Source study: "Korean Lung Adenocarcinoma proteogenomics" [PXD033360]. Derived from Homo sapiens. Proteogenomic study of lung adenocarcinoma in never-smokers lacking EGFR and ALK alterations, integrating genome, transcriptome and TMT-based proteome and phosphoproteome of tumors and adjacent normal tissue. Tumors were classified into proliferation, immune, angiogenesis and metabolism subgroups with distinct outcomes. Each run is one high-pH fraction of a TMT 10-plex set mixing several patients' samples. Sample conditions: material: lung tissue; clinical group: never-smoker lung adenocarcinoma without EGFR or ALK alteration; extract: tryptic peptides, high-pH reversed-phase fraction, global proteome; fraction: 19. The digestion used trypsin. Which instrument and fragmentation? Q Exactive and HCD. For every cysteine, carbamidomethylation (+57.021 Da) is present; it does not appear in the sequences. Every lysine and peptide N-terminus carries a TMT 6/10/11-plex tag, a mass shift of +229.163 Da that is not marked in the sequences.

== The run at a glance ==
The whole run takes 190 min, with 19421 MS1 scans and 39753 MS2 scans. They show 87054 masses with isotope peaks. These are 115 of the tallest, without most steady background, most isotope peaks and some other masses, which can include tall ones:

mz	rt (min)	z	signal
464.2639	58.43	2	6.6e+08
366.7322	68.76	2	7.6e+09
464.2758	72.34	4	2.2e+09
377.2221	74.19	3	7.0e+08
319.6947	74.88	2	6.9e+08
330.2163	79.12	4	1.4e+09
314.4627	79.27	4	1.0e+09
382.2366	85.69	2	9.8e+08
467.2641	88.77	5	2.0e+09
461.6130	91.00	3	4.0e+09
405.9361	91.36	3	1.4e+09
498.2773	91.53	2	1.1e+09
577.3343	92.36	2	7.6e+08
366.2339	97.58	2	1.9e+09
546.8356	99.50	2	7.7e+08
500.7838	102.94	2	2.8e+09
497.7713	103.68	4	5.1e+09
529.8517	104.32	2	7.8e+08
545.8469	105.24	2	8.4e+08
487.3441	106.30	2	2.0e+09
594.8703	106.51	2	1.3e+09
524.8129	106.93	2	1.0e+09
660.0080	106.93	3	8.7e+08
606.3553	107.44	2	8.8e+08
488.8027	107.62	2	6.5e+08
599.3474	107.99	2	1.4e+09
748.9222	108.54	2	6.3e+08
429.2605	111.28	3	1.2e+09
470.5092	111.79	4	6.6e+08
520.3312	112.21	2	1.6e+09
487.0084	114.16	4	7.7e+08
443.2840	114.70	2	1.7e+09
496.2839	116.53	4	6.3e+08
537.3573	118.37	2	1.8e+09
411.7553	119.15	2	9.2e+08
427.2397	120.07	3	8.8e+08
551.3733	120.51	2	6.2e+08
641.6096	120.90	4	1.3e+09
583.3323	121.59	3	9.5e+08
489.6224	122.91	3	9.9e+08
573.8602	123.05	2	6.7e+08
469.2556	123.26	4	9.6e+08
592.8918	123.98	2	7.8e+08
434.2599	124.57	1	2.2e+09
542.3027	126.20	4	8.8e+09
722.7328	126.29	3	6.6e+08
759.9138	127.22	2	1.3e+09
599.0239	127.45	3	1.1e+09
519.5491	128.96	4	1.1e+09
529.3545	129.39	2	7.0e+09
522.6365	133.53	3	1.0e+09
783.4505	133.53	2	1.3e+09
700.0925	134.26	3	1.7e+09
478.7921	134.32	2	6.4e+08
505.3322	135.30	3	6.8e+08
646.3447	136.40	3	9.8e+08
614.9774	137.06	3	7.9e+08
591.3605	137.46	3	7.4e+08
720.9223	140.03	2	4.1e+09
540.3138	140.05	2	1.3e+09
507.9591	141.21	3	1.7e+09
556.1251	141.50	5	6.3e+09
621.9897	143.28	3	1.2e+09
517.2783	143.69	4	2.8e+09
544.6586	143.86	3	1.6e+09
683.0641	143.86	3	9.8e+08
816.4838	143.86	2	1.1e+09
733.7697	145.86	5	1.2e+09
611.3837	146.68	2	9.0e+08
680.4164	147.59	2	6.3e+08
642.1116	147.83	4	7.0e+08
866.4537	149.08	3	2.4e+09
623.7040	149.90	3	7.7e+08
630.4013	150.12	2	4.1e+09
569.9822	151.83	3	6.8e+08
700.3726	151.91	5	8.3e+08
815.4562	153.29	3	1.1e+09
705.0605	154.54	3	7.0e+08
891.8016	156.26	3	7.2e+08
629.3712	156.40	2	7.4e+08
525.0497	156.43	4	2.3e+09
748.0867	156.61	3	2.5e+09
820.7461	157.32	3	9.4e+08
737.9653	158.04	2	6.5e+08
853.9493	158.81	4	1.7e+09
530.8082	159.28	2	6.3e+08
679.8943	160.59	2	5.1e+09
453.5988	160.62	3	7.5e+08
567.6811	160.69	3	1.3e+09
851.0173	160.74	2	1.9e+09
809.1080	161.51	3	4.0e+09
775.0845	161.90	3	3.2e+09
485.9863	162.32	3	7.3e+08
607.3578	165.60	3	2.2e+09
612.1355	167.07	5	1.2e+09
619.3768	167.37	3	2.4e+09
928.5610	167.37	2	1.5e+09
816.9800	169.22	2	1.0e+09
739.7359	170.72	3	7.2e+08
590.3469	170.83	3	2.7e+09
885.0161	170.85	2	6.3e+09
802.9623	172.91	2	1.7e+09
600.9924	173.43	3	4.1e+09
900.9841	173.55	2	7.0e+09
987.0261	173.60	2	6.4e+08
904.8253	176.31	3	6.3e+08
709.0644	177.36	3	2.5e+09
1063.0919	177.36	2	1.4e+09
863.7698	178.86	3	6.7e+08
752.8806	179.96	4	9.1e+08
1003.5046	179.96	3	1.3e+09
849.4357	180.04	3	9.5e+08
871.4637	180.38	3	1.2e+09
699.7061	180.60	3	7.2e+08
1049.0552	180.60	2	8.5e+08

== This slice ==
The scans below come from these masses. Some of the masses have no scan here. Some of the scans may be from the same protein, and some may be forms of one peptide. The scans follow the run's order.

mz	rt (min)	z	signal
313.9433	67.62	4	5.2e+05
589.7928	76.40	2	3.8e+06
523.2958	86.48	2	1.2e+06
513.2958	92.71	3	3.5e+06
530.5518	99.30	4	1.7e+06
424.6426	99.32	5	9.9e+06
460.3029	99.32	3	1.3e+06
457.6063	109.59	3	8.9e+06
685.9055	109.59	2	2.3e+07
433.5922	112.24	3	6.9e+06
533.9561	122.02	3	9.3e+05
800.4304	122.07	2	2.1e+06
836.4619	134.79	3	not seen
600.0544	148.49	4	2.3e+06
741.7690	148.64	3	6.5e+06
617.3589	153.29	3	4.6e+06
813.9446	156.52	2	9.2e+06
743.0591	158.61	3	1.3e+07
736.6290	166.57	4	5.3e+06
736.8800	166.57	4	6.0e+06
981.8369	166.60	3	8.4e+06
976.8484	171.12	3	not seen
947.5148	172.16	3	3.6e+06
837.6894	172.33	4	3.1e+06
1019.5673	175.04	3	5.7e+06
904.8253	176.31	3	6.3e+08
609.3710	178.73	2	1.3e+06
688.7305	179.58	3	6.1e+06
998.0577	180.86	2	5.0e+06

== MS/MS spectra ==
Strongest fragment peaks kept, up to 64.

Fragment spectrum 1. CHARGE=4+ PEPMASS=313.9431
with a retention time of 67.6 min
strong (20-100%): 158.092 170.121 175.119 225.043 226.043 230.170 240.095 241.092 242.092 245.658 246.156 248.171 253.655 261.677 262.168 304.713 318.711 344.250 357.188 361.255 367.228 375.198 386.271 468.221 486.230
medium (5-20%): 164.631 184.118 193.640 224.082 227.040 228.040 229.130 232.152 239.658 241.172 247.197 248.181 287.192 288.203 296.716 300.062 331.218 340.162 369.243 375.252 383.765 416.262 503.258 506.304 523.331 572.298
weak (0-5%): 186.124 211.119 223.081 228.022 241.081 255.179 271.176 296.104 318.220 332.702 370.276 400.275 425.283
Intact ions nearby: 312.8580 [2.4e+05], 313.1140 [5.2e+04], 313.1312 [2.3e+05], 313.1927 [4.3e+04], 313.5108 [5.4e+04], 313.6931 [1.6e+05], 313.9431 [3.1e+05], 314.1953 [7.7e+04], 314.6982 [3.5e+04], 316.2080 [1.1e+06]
Annotation:
mz,ion
158.092,y1-NH3
175.119,y1
193.640,b1 2+
229.130,y2-NH3
230.170,cleaved tag
246.156,y2
253.655,b2-NH3 2+
262.168,b2 2+
318.711,b3 2+
357.188,y3-H2O
375.198,y3
375.252,b4 2+
386.271,b1
486.230,y4-NH3
503.258,y4
506.304,b2-NH3
523.331,b2
Proposed sequence: RHLLQEAR selected as M+1
Probability: 99%
Source protein: Protein transport protein Sec16A (SEC16A, O15027)

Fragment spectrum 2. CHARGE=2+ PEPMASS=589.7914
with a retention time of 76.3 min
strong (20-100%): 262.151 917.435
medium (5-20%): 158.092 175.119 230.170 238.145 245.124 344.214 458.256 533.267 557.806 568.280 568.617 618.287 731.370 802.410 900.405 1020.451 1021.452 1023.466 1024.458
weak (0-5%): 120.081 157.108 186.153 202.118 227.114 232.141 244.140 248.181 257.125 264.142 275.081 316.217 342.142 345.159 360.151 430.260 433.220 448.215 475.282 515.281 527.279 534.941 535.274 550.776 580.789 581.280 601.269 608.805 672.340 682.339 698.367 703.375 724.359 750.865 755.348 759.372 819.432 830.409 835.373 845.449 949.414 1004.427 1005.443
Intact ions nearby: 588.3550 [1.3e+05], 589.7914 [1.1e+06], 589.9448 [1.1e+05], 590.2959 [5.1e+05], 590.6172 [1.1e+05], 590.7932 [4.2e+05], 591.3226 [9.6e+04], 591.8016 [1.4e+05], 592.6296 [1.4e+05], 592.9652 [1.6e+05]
Annotation:
mz,ion
157.108,y1-H2O
158.092,y1-NH3
175.119,y1
230.170,cleaved tag
244.140,y2-H2O
245.124,y2-NH3
262.151,y2
275.081,int(NC)
316.217,a1
344.214,b1
345.159,int(CLA)
360.151,y3-NH3
430.260,a2
448.215,y4
458.256,b2
580.789,prec-H2O 2+
581.280,prec-NH3 2+
618.287,b3
703.375,a4
731.370,b4
802.410,b5
835.373,y7
900.405,b6-NH3
917.435,b6
Proposed sequence: NNCLADSR
Probability: 99%
Source protein: Isoform J of Kinesin light chain 1 (KLC1, Q07866-4) (or a close relative)

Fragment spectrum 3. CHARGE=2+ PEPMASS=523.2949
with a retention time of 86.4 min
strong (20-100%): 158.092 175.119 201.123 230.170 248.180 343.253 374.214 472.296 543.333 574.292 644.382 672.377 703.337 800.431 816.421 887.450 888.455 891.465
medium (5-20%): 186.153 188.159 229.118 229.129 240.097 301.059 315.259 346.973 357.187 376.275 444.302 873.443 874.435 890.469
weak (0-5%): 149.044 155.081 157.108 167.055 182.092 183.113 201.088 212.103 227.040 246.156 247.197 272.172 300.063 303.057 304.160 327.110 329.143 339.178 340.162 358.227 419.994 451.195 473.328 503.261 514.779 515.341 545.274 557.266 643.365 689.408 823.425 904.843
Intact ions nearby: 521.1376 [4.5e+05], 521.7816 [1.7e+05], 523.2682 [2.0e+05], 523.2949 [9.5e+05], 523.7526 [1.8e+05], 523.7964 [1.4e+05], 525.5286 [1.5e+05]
Annotation:
mz,ion
157.108,y1-H2O
158.092,y1-NH3
175.119,y1
201.088,int(EA)
229.129,y2-NH3
230.170,cleaved tag
246.156,y2
315.259,a1
329.143,int(AEQ)
343.253,b1
357.187,y3-NH3
374.214,y3
444.302,a2
472.296,b2
503.261,y4
514.779,prec-NH3 2+
515.341,a3
543.333,b3
557.266,y5-NH3
574.292,y5
644.382,a4
672.377,b4
703.337,y6
800.431,b5
Proposed sequence: LEAEQAR
Probability: 99%
Source protein: Ensconsin (MAP7, Q14244)

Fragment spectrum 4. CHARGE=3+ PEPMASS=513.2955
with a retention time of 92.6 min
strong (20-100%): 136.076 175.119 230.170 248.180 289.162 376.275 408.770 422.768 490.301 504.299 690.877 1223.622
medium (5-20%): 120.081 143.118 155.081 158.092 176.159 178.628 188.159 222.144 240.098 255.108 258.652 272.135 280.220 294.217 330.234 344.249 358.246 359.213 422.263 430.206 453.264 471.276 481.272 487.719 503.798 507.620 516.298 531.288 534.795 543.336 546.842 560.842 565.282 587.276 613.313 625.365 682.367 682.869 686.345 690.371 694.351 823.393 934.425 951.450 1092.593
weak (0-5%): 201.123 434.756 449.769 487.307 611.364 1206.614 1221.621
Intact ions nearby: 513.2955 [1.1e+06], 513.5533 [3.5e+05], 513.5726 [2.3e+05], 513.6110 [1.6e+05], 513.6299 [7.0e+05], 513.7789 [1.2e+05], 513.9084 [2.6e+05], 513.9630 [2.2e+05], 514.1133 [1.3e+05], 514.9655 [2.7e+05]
Annotation:
mz,ion
136.076,Y immonium
158.092,y1-NH3
175.119,y1
230.170,cleaved tag
272.135,y2-NH3
289.162,y2
294.217,b1 2+
358.246,b2 2+
422.768,b3 2+
504.299,b4 2+
507.620,prec-NH3 3+
531.288,y4
560.842,b5 2+
625.365,b6 2+
694.351,y5
823.393,y6
934.425,y7-NH3
951.450,y7
Proposed sequence: KQEYLENR
Probability: 99%
Source protein: Charged multivesicular body protein 4c (CHMP4C, Q96CF2)

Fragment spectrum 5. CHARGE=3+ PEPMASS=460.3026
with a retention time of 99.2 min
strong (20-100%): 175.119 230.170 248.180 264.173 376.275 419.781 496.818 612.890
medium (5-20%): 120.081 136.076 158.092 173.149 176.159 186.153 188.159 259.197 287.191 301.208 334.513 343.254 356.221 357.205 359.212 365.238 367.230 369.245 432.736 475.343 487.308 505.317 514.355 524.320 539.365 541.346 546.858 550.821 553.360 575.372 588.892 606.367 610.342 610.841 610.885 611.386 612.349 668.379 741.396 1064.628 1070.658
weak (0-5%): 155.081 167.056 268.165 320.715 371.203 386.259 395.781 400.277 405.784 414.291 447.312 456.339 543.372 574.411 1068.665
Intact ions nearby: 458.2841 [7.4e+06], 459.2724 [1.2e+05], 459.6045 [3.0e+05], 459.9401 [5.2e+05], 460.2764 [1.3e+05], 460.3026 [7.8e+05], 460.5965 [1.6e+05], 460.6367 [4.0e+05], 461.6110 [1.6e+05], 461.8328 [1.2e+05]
Annotation:
mz,ion
158.092,y1-NH3
175.119,y1
230.170,cleaved tag
259.197,a1
268.165,int(PGL)
287.191,b1
419.781,b4 2+
496.818,b6 2+
524.320,y5-NH3
541.346,y5
546.858,y8 2+
553.360,b7 2+
Proposed sequence: GPPKPGLVR
Probability: 95%
Source protein: Transcriptional repressor p66-beta (GATAD2B, Q8WXI9)

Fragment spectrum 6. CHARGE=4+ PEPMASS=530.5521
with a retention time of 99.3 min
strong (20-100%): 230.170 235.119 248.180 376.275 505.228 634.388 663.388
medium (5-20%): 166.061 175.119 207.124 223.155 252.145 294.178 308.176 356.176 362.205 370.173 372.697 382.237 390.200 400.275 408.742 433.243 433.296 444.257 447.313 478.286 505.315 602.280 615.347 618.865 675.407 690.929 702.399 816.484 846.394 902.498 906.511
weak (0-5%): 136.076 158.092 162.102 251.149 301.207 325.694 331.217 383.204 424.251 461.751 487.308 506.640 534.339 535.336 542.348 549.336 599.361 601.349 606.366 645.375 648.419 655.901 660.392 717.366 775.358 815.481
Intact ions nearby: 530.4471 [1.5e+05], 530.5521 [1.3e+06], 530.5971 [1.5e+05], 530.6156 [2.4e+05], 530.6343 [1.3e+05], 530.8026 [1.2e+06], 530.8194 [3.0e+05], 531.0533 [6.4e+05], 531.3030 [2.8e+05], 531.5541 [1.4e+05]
Annotation:
mz,ion
230.170,cleaved tag
362.205,a1
370.173,b4 2+
376.275,y1
390.200,b1
487.308,y2-H2O
505.228,b2
505.315,y2
506.640,y11 3+
549.336,y7 2+
602.280,b3
606.366,y3
634.388,y9 2+
645.375,y4-H2O
663.388,y4
690.929,y10 2+
Proposed sequence: CDPHIGLLHR(me2)GTEK
Probability: 85%
Source protein: NADH dehydrogenase [ubiquinone] iron-sulfur protein 2, mitochondrial (NDUFS2, O75306)

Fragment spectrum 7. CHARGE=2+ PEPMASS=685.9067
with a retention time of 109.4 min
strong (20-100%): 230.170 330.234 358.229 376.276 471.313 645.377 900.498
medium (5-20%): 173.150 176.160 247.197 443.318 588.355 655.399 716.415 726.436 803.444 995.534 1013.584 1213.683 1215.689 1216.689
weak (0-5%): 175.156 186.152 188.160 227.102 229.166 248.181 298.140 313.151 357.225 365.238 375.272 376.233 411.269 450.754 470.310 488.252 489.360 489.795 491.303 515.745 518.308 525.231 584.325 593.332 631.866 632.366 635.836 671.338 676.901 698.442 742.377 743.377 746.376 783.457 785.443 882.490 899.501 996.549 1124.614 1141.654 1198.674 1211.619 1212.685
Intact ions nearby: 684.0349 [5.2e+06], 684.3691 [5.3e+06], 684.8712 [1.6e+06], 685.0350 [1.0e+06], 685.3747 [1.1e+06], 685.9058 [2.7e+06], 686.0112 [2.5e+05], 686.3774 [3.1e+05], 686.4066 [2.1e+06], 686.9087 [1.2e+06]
Annotation:
mz,ion
230.170,cleaved tag
313.151,int(PSAG)
330.234,a1
358.229,b1
376.276,y1
443.318,a2
450.754,y7 2+
471.313,b2
491.303,y2
525.231,int(PSAGPD)
588.355,y3
645.377,y4
655.399,b4
676.901,prec-H2O 2+
698.442,a5
716.415,y5
726.436,b5
783.457,b6
803.444,y6
882.490,y7-H2O
900.498,y7
995.534,b8
996.549,y8-NH3
1013.584,y8
Proposed sequence: QLPSAGPDK
Probability: 99%
Source protein: Alpha-endosulfine (ENSA, O43768)

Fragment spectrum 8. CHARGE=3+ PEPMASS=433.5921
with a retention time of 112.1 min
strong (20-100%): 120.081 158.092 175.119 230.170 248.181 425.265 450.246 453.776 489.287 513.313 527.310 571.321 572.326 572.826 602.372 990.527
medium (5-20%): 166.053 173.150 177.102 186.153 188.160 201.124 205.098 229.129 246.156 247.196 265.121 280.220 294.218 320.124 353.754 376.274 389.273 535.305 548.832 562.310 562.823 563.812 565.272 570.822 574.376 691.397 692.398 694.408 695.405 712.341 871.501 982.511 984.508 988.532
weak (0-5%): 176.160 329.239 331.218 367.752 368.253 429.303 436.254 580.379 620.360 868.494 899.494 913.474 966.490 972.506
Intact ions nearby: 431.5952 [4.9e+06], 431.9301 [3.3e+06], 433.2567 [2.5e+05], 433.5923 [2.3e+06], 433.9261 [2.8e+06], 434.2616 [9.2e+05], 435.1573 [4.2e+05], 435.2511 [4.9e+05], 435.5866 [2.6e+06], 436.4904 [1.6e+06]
Annotation:
mz,ion
120.081,F immonium
158.092,y1-NH3
175.119,y1
229.129,y2-NH3
230.170,cleaved tag
246.156,y2
294.218,b1 2+
320.124,int(FDG)
367.752,b2 2+
425.265,b3 2+
450.246,y4
453.776,b4 2+
527.310,b5 2+
562.823,b6 2+
565.272,y5
712.341,y6
Proposed sequence: KFDGFAR
Probability: 99%
Source protein: Unconventional myosin-If (MYO1F, O00160)

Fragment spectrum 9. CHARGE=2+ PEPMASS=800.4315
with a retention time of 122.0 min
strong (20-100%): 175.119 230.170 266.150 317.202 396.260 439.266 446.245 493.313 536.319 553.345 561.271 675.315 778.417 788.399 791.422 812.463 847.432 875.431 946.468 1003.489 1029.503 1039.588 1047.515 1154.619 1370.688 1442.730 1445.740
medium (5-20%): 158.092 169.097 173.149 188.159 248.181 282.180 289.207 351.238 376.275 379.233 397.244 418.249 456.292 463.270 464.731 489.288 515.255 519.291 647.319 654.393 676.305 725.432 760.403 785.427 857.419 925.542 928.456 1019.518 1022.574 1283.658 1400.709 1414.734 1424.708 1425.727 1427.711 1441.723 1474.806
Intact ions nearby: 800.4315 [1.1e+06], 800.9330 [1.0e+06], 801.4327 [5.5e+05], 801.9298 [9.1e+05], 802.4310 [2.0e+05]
Annotation:
mz,ion
158.092,y1-NH3
169.097,int(PA)
175.119,y1
230.170,cleaved tag
266.150,int(PPA)
282.180,int(PAL)
289.207,a1
317.202,b1
379.233,int(PPAL)
418.249,a2
439.266,y4-NH3
446.245,b2
456.292,y4
536.319,y5-NH3
553.345,y5
561.271,b3
647.319,a4
654.393,y6
675.315,b4
725.432,y7
760.403,a5
788.399,b5
791.422,prec-H2O 2+
812.463,y8
847.432,a6
857.419,b6-H2O
875.431,b6
925.542,y9
928.456,b7-H2O
946.468,b7
1019.518,a8
1029.503,b8-H2O
1039.588,y10
1047.515,b8
1154.619,y11
1283.658,y12
Proposed sequence: SEDNLSATPPALR
Probability: 99%
Source protein: GTPase IMAP family member 5 (GIMAP5, Q96F15)

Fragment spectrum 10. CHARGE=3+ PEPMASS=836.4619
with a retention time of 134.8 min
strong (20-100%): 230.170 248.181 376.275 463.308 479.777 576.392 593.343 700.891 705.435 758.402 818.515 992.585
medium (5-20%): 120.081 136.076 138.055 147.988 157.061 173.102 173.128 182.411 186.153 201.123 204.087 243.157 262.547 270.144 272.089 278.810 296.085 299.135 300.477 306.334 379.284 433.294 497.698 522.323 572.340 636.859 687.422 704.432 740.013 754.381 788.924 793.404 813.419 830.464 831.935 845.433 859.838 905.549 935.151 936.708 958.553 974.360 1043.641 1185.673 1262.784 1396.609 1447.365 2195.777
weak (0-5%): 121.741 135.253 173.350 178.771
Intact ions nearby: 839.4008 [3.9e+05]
Annotation:
mz,ion
173.128,int(SL-CO)
201.123,int(SL)
230.170,cleaved tag
376.275,y1
463.308,y2
479.777,b7 2+
576.392,y3
593.343,b9 2+
636.859,b10 2+
687.422,y4-H2O
700.891,b11 2+
705.435,y4
758.402,b12 2+
793.404,b13-NH3 2+
818.515,y5
830.464,prec-H2O 3+
845.433,b14 2+
905.549,y6
958.553,b7
992.585,y7
1185.673,b9
Proposed sequence: RTPSLSSLNSQDSSIEISK
Probability: 99%
Source protein: Kinase D-interacting substrate of 220 kDa (KIDINS220, Q9ULH0)

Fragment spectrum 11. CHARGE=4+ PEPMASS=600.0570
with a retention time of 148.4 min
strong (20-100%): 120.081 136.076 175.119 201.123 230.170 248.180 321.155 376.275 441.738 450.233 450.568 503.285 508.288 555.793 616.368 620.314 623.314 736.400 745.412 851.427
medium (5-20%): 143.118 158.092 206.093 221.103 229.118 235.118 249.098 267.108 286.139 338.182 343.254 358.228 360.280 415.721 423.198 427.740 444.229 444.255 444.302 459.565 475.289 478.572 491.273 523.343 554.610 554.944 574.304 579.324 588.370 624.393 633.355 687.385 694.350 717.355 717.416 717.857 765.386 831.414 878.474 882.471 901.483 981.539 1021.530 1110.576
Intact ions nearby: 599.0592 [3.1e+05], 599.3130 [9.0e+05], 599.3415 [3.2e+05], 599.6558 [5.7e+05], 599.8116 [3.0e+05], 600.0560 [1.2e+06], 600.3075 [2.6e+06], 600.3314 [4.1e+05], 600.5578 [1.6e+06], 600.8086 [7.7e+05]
Annotation:
mz,ion
136.076,Y immonium
158.092,y1-NH3
175.119,y1
201.123,int(VE-CO)
229.118,int(VE)
230.170,cleaved tag
249.098,int(EH-H2O)
267.108,int(EH)
286.139,int(GLD)
321.155,y2-NH3
338.182,y2
343.254,b1
423.198,int(HGLD)
441.738,b5 2+
459.565,b9 3+
475.289,a2
478.572,b10 3+
491.273,b6 2+
503.285,b2
508.288,y4
554.610,b12 3+
555.793,b7 2+
588.370,a3
616.368,b3
620.314,b8 2+
623.314,y5
717.355,b10 2+
717.416,a4
717.857,b10 2+ isotope
736.400,y6
745.412,b4
831.414,b12 2+
851.427,y7
882.471,b5
981.539,b6
1021.530,y9
1110.576,b7
Proposed sequence: LCIEHVEEHGLDIDGIYR
Probability: 99%
Source protein: Rho GTPase-activating protein 12 (ARHGAP12, Q8IWW6)

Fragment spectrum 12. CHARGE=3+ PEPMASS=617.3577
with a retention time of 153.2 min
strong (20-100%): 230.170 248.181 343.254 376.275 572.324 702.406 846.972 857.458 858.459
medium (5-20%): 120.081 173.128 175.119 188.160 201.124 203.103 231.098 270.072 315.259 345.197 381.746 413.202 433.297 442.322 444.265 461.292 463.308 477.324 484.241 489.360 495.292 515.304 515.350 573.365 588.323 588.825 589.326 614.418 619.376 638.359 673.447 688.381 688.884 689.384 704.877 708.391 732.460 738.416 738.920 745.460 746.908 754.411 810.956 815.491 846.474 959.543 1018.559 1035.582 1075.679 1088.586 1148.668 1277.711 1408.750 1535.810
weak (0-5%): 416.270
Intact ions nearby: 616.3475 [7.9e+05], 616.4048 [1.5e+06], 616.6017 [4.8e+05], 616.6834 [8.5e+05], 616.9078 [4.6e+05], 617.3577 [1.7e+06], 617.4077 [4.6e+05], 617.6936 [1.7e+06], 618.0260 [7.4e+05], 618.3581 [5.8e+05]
Annotation:
mz,ion
230.170,cleaved tag
315.259,a1
343.254,b1
376.275,y1
381.746,y4 2+
442.322,b2
515.350,y2-NH3
573.365,b3
614.418,y3-NH3
702.406,b4
704.877,y10 2+
745.460,y4-NH3
754.411,y11 2+
815.491,b5
959.543,b7
1018.559,y7-NH3
1035.582,y7
1088.586,b8
1148.668,y8
1277.711,y9
1408.750,y10
Proposed sequence: LVMELSGEMVRK
Probability: 99%
Source protein: NADH dehydrogenase [ubiquinone] iron-sulfur protein 2, mitochondrial (NDUFS2, O75306)

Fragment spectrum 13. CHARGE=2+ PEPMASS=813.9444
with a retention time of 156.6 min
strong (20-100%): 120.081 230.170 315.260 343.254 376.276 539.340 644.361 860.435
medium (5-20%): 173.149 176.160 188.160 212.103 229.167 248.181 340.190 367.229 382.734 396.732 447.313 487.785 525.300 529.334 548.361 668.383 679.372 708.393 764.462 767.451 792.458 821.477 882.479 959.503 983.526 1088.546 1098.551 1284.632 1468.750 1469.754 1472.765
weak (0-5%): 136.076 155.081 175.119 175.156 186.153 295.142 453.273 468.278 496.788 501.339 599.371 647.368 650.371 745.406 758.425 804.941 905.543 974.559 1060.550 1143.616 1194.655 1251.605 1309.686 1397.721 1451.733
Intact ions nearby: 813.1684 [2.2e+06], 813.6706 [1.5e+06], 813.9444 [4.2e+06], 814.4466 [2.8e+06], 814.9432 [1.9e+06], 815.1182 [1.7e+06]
Annotation:
mz,ion
136.076,Y immonium
230.170,cleaved tag
315.260,a1
343.254,b1
376.276,y1
501.339,a2
529.334,b2
539.340,y2
644.361,b3
650.371,y3-H2O
668.383,y3
745.406,b4
767.451,y4
804.941,prec-H2O 2+
860.435,b5
882.479,y5
959.503,b6
983.526,y6
1060.550,a7
1088.546,b7
1098.551,y7
1251.605,b8
1284.632,y8
Proposed sequence: LWDTDVEYK
Probability: 99%
Source protein: Transducin beta-like protein 2 (TBL2, Q9Y4P3)

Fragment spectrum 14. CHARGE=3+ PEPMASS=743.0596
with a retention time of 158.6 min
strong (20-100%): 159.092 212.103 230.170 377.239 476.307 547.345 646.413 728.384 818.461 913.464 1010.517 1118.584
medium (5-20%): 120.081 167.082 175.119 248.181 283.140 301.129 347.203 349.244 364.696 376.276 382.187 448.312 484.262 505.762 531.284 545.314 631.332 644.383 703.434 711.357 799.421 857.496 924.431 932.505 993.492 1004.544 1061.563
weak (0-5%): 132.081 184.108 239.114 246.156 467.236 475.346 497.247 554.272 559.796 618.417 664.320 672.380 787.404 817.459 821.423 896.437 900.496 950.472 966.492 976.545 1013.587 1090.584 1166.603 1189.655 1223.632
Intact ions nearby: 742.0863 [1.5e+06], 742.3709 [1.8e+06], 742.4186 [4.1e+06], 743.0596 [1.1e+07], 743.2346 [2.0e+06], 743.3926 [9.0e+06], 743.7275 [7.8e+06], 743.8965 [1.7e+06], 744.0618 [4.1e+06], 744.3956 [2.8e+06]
Annotation:
mz,ion
120.081,F immonium
159.092,W immonium
175.119,y1
184.108,int(PN-CO)
212.103,int(PN)
230.170,cleaved tag
239.114,int(HT)
246.156,y2
283.140,int(PNA)
301.129,int(WGG)
347.203,y3
349.244,a1
364.696,y6 2+
377.239,b1
382.187,int(PFH)
448.312,a2
467.236,y4-NH3
476.307,b2
484.262,y4
497.247,y9-NH3 2+
505.762,y9 2+
547.345,b3
554.272,int(PFHTA)
618.417,a4
631.332,y5
646.413,b4
664.320,int(PNAPFH)
703.434,b5
711.357,y6-NH3
728.384,y6
799.421,y7
818.461,b6
896.437,y8-NH3
913.464,y8
976.545,a7
993.492,y9-NH3
1004.544,b7
1010.517,y9
1061.563,b8
1090.584,a9
1118.584,b9
1166.603,y11
1223.632,y12
Proposed sequence: FVAVGDWGGVPNAPFHTAR
Probability: 99%
Source protein: Tartrate-resistant acid phosphatase type 5 (ACP5, P13686)
Probable co-eluting peptide: SVEFEEM(ox)DILDQGALQR (3+), giving b3 545.314, y6 672.380, y7 787.404, b5 821.423, y8 900.496, b6 950.472

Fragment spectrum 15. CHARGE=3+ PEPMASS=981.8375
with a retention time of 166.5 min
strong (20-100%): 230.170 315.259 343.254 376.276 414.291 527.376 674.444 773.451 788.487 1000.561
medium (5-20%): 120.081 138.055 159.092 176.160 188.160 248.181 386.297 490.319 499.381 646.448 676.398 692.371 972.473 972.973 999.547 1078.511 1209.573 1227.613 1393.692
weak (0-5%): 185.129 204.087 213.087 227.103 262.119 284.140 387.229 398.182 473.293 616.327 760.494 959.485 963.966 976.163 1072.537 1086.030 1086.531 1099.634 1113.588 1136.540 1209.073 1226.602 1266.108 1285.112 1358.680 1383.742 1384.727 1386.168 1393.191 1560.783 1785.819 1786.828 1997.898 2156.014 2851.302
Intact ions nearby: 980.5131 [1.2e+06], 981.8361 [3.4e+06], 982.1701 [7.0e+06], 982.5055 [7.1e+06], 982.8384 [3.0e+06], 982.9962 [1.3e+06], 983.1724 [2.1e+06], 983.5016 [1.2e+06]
Annotation:
mz,ion
120.081,F immonium
159.092,W immonium
185.129,int(AL)
213.087,int(PD)
227.103,int(PE)
230.170,cleaved tag
262.119,int(FN)
284.140,int(PW)
315.259,a1
343.254,b1
376.276,y1
386.297,a2
387.229,y4 2+
398.182,int(PWN)
414.291,b2
473.293,y2-NH3
490.319,y2
499.381,a3
527.376,b3
646.448,a4
674.444,b4
676.398,y3
692.371,y9 2+
760.494,a5
773.451,y4
788.487,b5
972.473,y13 2+
972.973,y13 2+ isotope
976.163,prec-NH3 3+
999.547,y6
1000.561,b7
1078.511,y15 2+
1086.030,b16 2+
1086.531,b16 2+ isotope
1099.634,b8
1113.588,y7
1209.073,y17 2+
1209.573,y17 2+ isotope
1383.742,y9
1560.783,b11
2156.014,y15
Proposed sequence: LALFNPDVCWDRNNPEPWNK
Probability: 99%
Source protein: Cytochrome c oxidase subunit NDUFA4 (NDUFA4, O00483)

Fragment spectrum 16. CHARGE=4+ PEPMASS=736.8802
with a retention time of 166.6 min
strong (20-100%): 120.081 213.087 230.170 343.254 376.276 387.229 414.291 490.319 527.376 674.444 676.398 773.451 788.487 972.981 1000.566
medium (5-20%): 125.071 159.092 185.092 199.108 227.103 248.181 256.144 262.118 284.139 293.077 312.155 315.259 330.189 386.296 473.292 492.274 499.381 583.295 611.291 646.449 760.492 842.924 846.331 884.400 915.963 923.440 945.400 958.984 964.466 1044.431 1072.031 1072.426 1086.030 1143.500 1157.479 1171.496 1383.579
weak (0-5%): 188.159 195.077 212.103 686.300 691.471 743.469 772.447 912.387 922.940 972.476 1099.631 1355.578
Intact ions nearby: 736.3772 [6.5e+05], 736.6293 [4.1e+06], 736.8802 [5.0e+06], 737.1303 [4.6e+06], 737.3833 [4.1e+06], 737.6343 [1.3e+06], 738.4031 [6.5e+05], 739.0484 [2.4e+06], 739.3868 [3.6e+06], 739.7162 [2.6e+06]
Annotation:
mz,ion
120.081,F immonium
159.092,W immonium
185.092,int(PD-CO)
199.108,int(PE-CO)
212.103,int(NP)
213.087,int(PD)
227.103,int(PE)
230.170,cleaved tag
256.144,int(PW-CO)
262.118,int(FN)
284.139,int(PW)
312.155,int(PDV)
315.259,a1
330.189,y3-NH3 2+
343.254,b1
376.276,y1
386.296,a2
387.229,y4 2+
414.291,b2
473.292,y2-NH3
490.319,y2
499.381,a3
527.376,b3
646.449,a4
674.444,b4
676.398,y3
760.492,a5
773.451,y4
788.487,b5
842.924,y11 2+
915.963,b13 2+
922.940,y12 2+
923.440,y12 2+ isotope
964.466,b14-NH3 2+
972.476,y13 2+
972.981,b14 2+
1000.566,b7
1086.030,b16 2+
1099.631,b8
Proposed sequence: LALFNPDVCWDRNNPEPWNK selected as M+1
Probability: 99%
Source protein: Cytochrome c oxidase subunit NDUFA4 (NDUFA4, O00483)

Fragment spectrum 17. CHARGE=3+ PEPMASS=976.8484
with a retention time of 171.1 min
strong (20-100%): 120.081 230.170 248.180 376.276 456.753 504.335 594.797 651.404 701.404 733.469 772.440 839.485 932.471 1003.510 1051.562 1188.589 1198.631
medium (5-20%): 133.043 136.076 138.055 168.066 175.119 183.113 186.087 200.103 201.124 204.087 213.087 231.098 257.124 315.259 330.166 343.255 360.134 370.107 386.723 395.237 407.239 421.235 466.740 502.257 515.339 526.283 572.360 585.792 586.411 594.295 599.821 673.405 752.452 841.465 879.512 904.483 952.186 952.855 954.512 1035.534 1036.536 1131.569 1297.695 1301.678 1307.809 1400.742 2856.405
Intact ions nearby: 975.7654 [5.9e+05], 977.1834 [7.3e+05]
Annotation: no ion series assigned
Proposed sequence: no confident match

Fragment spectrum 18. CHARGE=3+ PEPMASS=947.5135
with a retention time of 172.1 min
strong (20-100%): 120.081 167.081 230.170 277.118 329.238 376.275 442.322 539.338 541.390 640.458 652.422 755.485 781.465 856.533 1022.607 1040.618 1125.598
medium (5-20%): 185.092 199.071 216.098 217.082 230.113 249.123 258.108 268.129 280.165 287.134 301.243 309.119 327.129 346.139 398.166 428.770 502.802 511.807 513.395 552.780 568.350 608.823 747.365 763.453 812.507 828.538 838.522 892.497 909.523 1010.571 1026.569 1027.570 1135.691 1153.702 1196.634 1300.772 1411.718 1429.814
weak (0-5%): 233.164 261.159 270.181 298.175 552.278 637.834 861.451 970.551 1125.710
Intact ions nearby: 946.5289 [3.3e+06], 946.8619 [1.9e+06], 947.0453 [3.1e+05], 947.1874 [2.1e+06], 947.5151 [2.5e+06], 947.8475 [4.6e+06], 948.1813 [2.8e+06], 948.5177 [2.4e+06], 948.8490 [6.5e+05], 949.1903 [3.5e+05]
Annotation:
mz,ion
120.081,F immonium
167.081,int(PS-H2O)
185.092,int(PS)
199.071,int(DT-H2O)
216.098,int(SQ)
217.082,int(DT)
230.113,int(TQ)
230.170,cleaved tag
233.164,int(IF-CO)
249.123,int(FE-CO)
258.108,int(QE)
261.159,int(IF)
277.118,int(FE)
280.165,int(PSI-H2O)
287.134,int(SQA)
298.175,int(PSI)
301.243,a1
329.238,b1
376.275,y1
442.322,b2
513.395,a3
539.338,y2
541.390,b3
640.458,b4
652.422,y3
755.485,b5
763.453,y4-H2O
781.465,y4
828.538,a6
838.522,b6-H2O
856.533,b6
892.497,y5-NH3
909.523,y5
1010.571,y6
1022.607,b8-H2O
1040.618,b8
1125.598,y7
1125.710,a9
1135.691,b9-H2O
1153.702,b9
1196.634,y8
1300.772,b10
1411.718,y10
1429.814,b11
Proposed sequence: VLVVDTPSIFESQADTQELYK
Probability: 99%
Source protein: GTPase IMAP family member 5 (GIMAP5, Q96F15)

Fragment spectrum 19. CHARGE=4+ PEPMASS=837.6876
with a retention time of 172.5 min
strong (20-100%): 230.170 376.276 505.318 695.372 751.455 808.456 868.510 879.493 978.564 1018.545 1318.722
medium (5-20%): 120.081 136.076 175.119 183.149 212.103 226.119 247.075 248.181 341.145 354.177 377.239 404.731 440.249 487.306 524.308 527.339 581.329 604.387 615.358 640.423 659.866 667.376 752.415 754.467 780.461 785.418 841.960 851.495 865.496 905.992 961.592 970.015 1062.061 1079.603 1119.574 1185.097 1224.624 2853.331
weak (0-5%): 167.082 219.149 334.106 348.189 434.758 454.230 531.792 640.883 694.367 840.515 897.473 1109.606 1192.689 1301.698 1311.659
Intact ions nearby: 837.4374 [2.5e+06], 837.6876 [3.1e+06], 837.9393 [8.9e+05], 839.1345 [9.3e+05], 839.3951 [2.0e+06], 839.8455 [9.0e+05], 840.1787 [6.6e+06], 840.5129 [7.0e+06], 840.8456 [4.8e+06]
Annotation:
mz,ion
120.081,F immonium
136.076,Y immonium
226.119,int(PQ)
230.170,cleaved tag
247.075,int(MD)
334.106,int(MDS)
354.177,int(PQQ)
376.276,y1
377.239,b1
487.306,y2-H2O
505.318,y2
524.308,b2
581.329,b3
604.387,y3
640.883,y8 2+
667.376,a4
695.372,b4
751.455,y4
780.461,a5
785.418,y10 2+
808.456,b5
841.960,y11 2+
851.495,a6
879.493,b6
897.473,y12-NH3 2+
905.992,y12 2+
961.592,y6
970.015,y13 2+
978.564,b7
1018.545,y14 2+
1062.061,y15 2+
1109.606,b8
1119.574,y16 2+
1185.097,y17 2+
1224.624,b9
1311.659,b10
Proposed sequence: FFGNLAVMDSPQQICERYPIFVEK selected as M+1
Probability: 99%
Source protein: 26S proteasome non-ATPase regulatory subunit 5 (PSMD5, Q16401)

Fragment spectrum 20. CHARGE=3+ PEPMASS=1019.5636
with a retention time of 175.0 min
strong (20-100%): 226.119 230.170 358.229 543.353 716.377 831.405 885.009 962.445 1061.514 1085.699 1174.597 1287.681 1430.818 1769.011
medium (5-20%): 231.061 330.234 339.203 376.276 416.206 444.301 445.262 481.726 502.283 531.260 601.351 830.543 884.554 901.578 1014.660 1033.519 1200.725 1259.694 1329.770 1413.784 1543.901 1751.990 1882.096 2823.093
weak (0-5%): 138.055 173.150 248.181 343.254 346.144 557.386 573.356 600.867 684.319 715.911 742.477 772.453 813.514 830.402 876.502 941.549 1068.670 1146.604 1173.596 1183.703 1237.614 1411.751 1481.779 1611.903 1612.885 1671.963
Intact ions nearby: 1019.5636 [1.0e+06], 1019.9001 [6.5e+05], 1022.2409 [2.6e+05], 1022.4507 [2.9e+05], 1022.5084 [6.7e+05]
Annotation:
mz,ion
226.119,int(PQ)
230.170,cleaved tag
231.061,int(DD)
330.234,a1
339.203,int(LPQ)
346.144,int(DMV)
358.229,b1
376.276,y1
445.262,b2
502.283,b3
543.353,y8 2+
573.356,a4
600.867,y9 2+
601.351,b4
684.319,int(PQITED)
715.911,y11 2+
716.377,b5
742.477,y4-NH3
772.453,y12 2+
813.514,y5-NH3
830.543,y5
831.405,b6
876.502,y14-NH3 2+
884.554,y6-NH3
885.009,y14 2+
901.578,y6
941.549,y15 2+
962.445,b7
1014.660,y7
1033.519,a8
1061.514,b8
1068.670,y8-NH3
1085.699,y8
1146.604,a9
1174.597,b9
1183.703,y9-NH3
1200.725,y9
1259.694,a10
1287.681,b10
1329.770,y10
1413.784,y11-NH3
1430.818,y11
1543.901,y12
1671.963,y13
1751.990,y14-NH3
1769.011,y14
1882.096,y15
Proposed sequence: QSGVDDMVLLPQITEDAIAANLRK selected as M+1
Probability: 99%
Source protein: Unconventional myosin-If (MYO1F, O00160)

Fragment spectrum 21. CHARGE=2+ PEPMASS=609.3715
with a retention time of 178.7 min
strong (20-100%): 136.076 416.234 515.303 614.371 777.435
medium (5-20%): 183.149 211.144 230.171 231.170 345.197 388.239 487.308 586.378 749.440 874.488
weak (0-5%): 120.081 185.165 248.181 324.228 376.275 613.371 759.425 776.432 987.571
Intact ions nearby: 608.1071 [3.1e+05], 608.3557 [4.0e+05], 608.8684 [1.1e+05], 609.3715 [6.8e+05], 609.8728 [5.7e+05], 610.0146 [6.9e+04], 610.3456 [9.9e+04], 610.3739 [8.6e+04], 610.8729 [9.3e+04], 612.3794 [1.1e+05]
Annotation:
mz,ion
136.076,Y immonium
183.149,int(PI-CO)
211.144,int(PI)
230.171,cleaved tag
231.170,y2
324.228,int(PIL)
345.197,b1
388.239,a2
416.234,b2
487.308,a3
515.303,b3
586.378,a4
614.371,b4
749.440,a5
759.425,b5-H2O
777.435,b5
874.488,b6
987.571,b7
Proposed sequence: DAVVYPILV
Probability: 99%
Source protein: Hypoxia up-regulated protein 1 (HYOU1, Q9Y4L1)

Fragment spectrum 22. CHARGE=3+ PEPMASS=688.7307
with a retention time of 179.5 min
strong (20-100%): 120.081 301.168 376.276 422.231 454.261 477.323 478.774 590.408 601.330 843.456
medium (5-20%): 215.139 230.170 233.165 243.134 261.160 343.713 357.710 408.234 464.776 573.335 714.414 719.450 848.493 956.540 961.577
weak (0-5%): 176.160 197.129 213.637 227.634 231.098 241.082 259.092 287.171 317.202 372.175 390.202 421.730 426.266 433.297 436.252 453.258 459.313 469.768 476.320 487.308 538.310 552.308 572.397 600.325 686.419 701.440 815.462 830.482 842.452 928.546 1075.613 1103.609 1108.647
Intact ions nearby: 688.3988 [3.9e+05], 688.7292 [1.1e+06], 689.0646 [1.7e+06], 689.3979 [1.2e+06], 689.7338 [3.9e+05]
Annotation:
mz,ion
120.081,F immonium
197.129,int(LT-H2O)
215.139,int(LT)
227.634,b2 2+
230.170,cleaved tag
231.098,int(EE-CO)
233.165,int(FI-CO)
241.082,int(EE-H2O)
243.134,int(IE)
259.092,int(EE)
261.160,int(FI)
301.168,b3 2+
317.202,b1
357.710,b4 2+
372.175,int(LEE)
376.276,y1
390.202,int(FIE)
422.231,b5 2+
426.266,a2
436.252,b2-H2O
454.261,b2
459.313,y2-H2O
469.768,b6-H2O 2+
477.323,y2
478.774,b6 2+
552.308,b7 2+
572.397,y3-H2O
573.335,a3
590.408,y3
601.330,b3
686.419,a4
701.440,y4-H2O
714.414,b4
719.450,y4
815.462,a5
830.482,y5-H2O
843.456,b5
848.493,y5
928.546,a6
956.540,b6
961.577,y6
1075.613,a7
1103.609,b7
1108.647,y7
Proposed sequence: SHFIEIFLEELTK
Probability: 99%
Source protein: Ribosomal RNA processing protein 1 homolog A (RRP1, P56182)

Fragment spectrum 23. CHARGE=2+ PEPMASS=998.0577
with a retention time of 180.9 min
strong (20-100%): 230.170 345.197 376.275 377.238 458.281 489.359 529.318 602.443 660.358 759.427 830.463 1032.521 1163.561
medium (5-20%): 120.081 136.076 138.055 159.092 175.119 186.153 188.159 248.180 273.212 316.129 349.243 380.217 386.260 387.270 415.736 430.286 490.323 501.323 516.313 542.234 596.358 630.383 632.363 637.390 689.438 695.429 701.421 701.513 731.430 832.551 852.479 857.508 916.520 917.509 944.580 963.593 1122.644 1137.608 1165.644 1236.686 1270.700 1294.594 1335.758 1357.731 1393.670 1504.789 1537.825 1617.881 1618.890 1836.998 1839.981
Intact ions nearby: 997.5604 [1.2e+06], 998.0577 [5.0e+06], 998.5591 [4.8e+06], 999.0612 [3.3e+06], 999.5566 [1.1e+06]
Annotation:
mz,ion
230.170,cleaved tag
345.197,b1
376.275,y1
430.286,a2
458.281,b2
489.359,y2
501.323,a3
529.318,b3
602.443,y3
632.363,a4
660.358,b4
701.513,y4
731.430,a5
759.427,b5
830.463,b6
832.551,y5
963.593,y6
1032.521,b8
1163.561,b9
1165.644,y8
1236.686,y9
1294.594,b10
1335.758,y10
1393.670,b11
1537.825,y12
Proposed sequence: DLAMVASDMMVLLK
Probability: 99%
Source protein: Retinoid-inducible serine carboxypeptidase (SCPEP1, Q9HB40)

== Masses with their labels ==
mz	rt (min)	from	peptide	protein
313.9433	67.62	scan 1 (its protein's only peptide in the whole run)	RHLLQEAR selected as M+1	SEC16A (rests on one peptide)
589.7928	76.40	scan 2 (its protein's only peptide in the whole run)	NNCLADSR	KLC1 (or a close relative) (rests on one peptide)
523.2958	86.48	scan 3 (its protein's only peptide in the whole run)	LEAEQAR	MAP7 (rests on one peptide)
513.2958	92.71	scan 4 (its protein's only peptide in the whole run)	KQEYLENR	CHMP4C (rests on one peptide)
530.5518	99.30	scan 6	CDPHIGLLHR(me2)GTEK	NDUFS2
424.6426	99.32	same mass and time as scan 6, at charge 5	CDPHIGLLHR(me2)GTEK	NDUFS2
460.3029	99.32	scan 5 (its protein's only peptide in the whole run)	GPPKPGLVR	GATAD2B (rests on one peptide)
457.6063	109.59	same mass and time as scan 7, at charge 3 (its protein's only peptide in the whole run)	QLPSAGPDK	ENSA (rests on one peptide)
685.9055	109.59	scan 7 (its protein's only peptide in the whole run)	QLPSAGPDK	ENSA (rests on one peptide)
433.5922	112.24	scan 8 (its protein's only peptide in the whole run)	KFDGFAR	MYO1F (rests on one peptide)
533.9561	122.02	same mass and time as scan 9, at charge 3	SEDNLSATPPALR	GIMAP5
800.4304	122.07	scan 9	SEDNLSATPPALR	GIMAP5
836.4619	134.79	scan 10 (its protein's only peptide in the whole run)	RTPSLSSLNSQDSSIEISK	KIDINS220 (rests on one peptide)
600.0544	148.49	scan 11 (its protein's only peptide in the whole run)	LCIEHVEEHGLDIDGIYR	ARHGAP12 (rests on one peptide)
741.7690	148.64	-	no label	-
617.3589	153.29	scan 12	LVMELSGEMVRK	NDUFS2
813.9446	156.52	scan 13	LWDTDVEYK	TBL2
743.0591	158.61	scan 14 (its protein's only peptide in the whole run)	FVAVGDWGGVPNAPFHTAR	ACP5 (rests on one peptide)
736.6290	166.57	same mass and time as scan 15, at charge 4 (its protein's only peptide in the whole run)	LALFNPDVCWDRNNPEPWNK	NDUFA4 (rests on one peptide)
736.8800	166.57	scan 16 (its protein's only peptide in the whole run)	LALFNPDVCWDRNNPEPWNK selected as M+1	NDUFA4 (rests on one peptide)
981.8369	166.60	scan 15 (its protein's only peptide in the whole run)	LALFNPDVCWDRNNPEPWNK	NDUFA4 (rests on one peptide)
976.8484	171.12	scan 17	no label	-
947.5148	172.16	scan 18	VLVVDTPSIFESQADTQELYK	GIMAP5
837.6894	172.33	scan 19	FFGNLAVMDSPQQICERYPIFVEK selected as M+1	PSMD5
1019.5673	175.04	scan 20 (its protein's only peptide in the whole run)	QSGVDDMVLLPQITEDAIAANLRK selected as M+1	MYO1F (rests on one peptide)
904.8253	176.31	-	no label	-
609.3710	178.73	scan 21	DAVVYPILV	HYOU1
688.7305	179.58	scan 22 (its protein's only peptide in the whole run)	SHFIEIFLEELTK	RRP1 (rests on one peptide)
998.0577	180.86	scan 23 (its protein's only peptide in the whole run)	DLAMVASDMMVLLK	SCPEP1 (rests on one peptide)

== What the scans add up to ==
- Scans 6 and 12: 2 peptides of NADH dehydrogenase [ubiquinone] iron-sulfur protein 2, mitochondrial (NDUFS2, O75306). These scans cover residues 97-122 of its 463 residues.
- Scans 8 and 20: 2 peptides of Unconventional myosin-If (MYO1F, O00160). These scans cover residues 16-39 and 692-698 of its 1098 residues.
- Scans 9 and 18: 2 peptides of GTPase IMAP family member 5 (GIMAP5, Q96F15). These scans cover residues 17-29 and 78-98 of its 307 residues.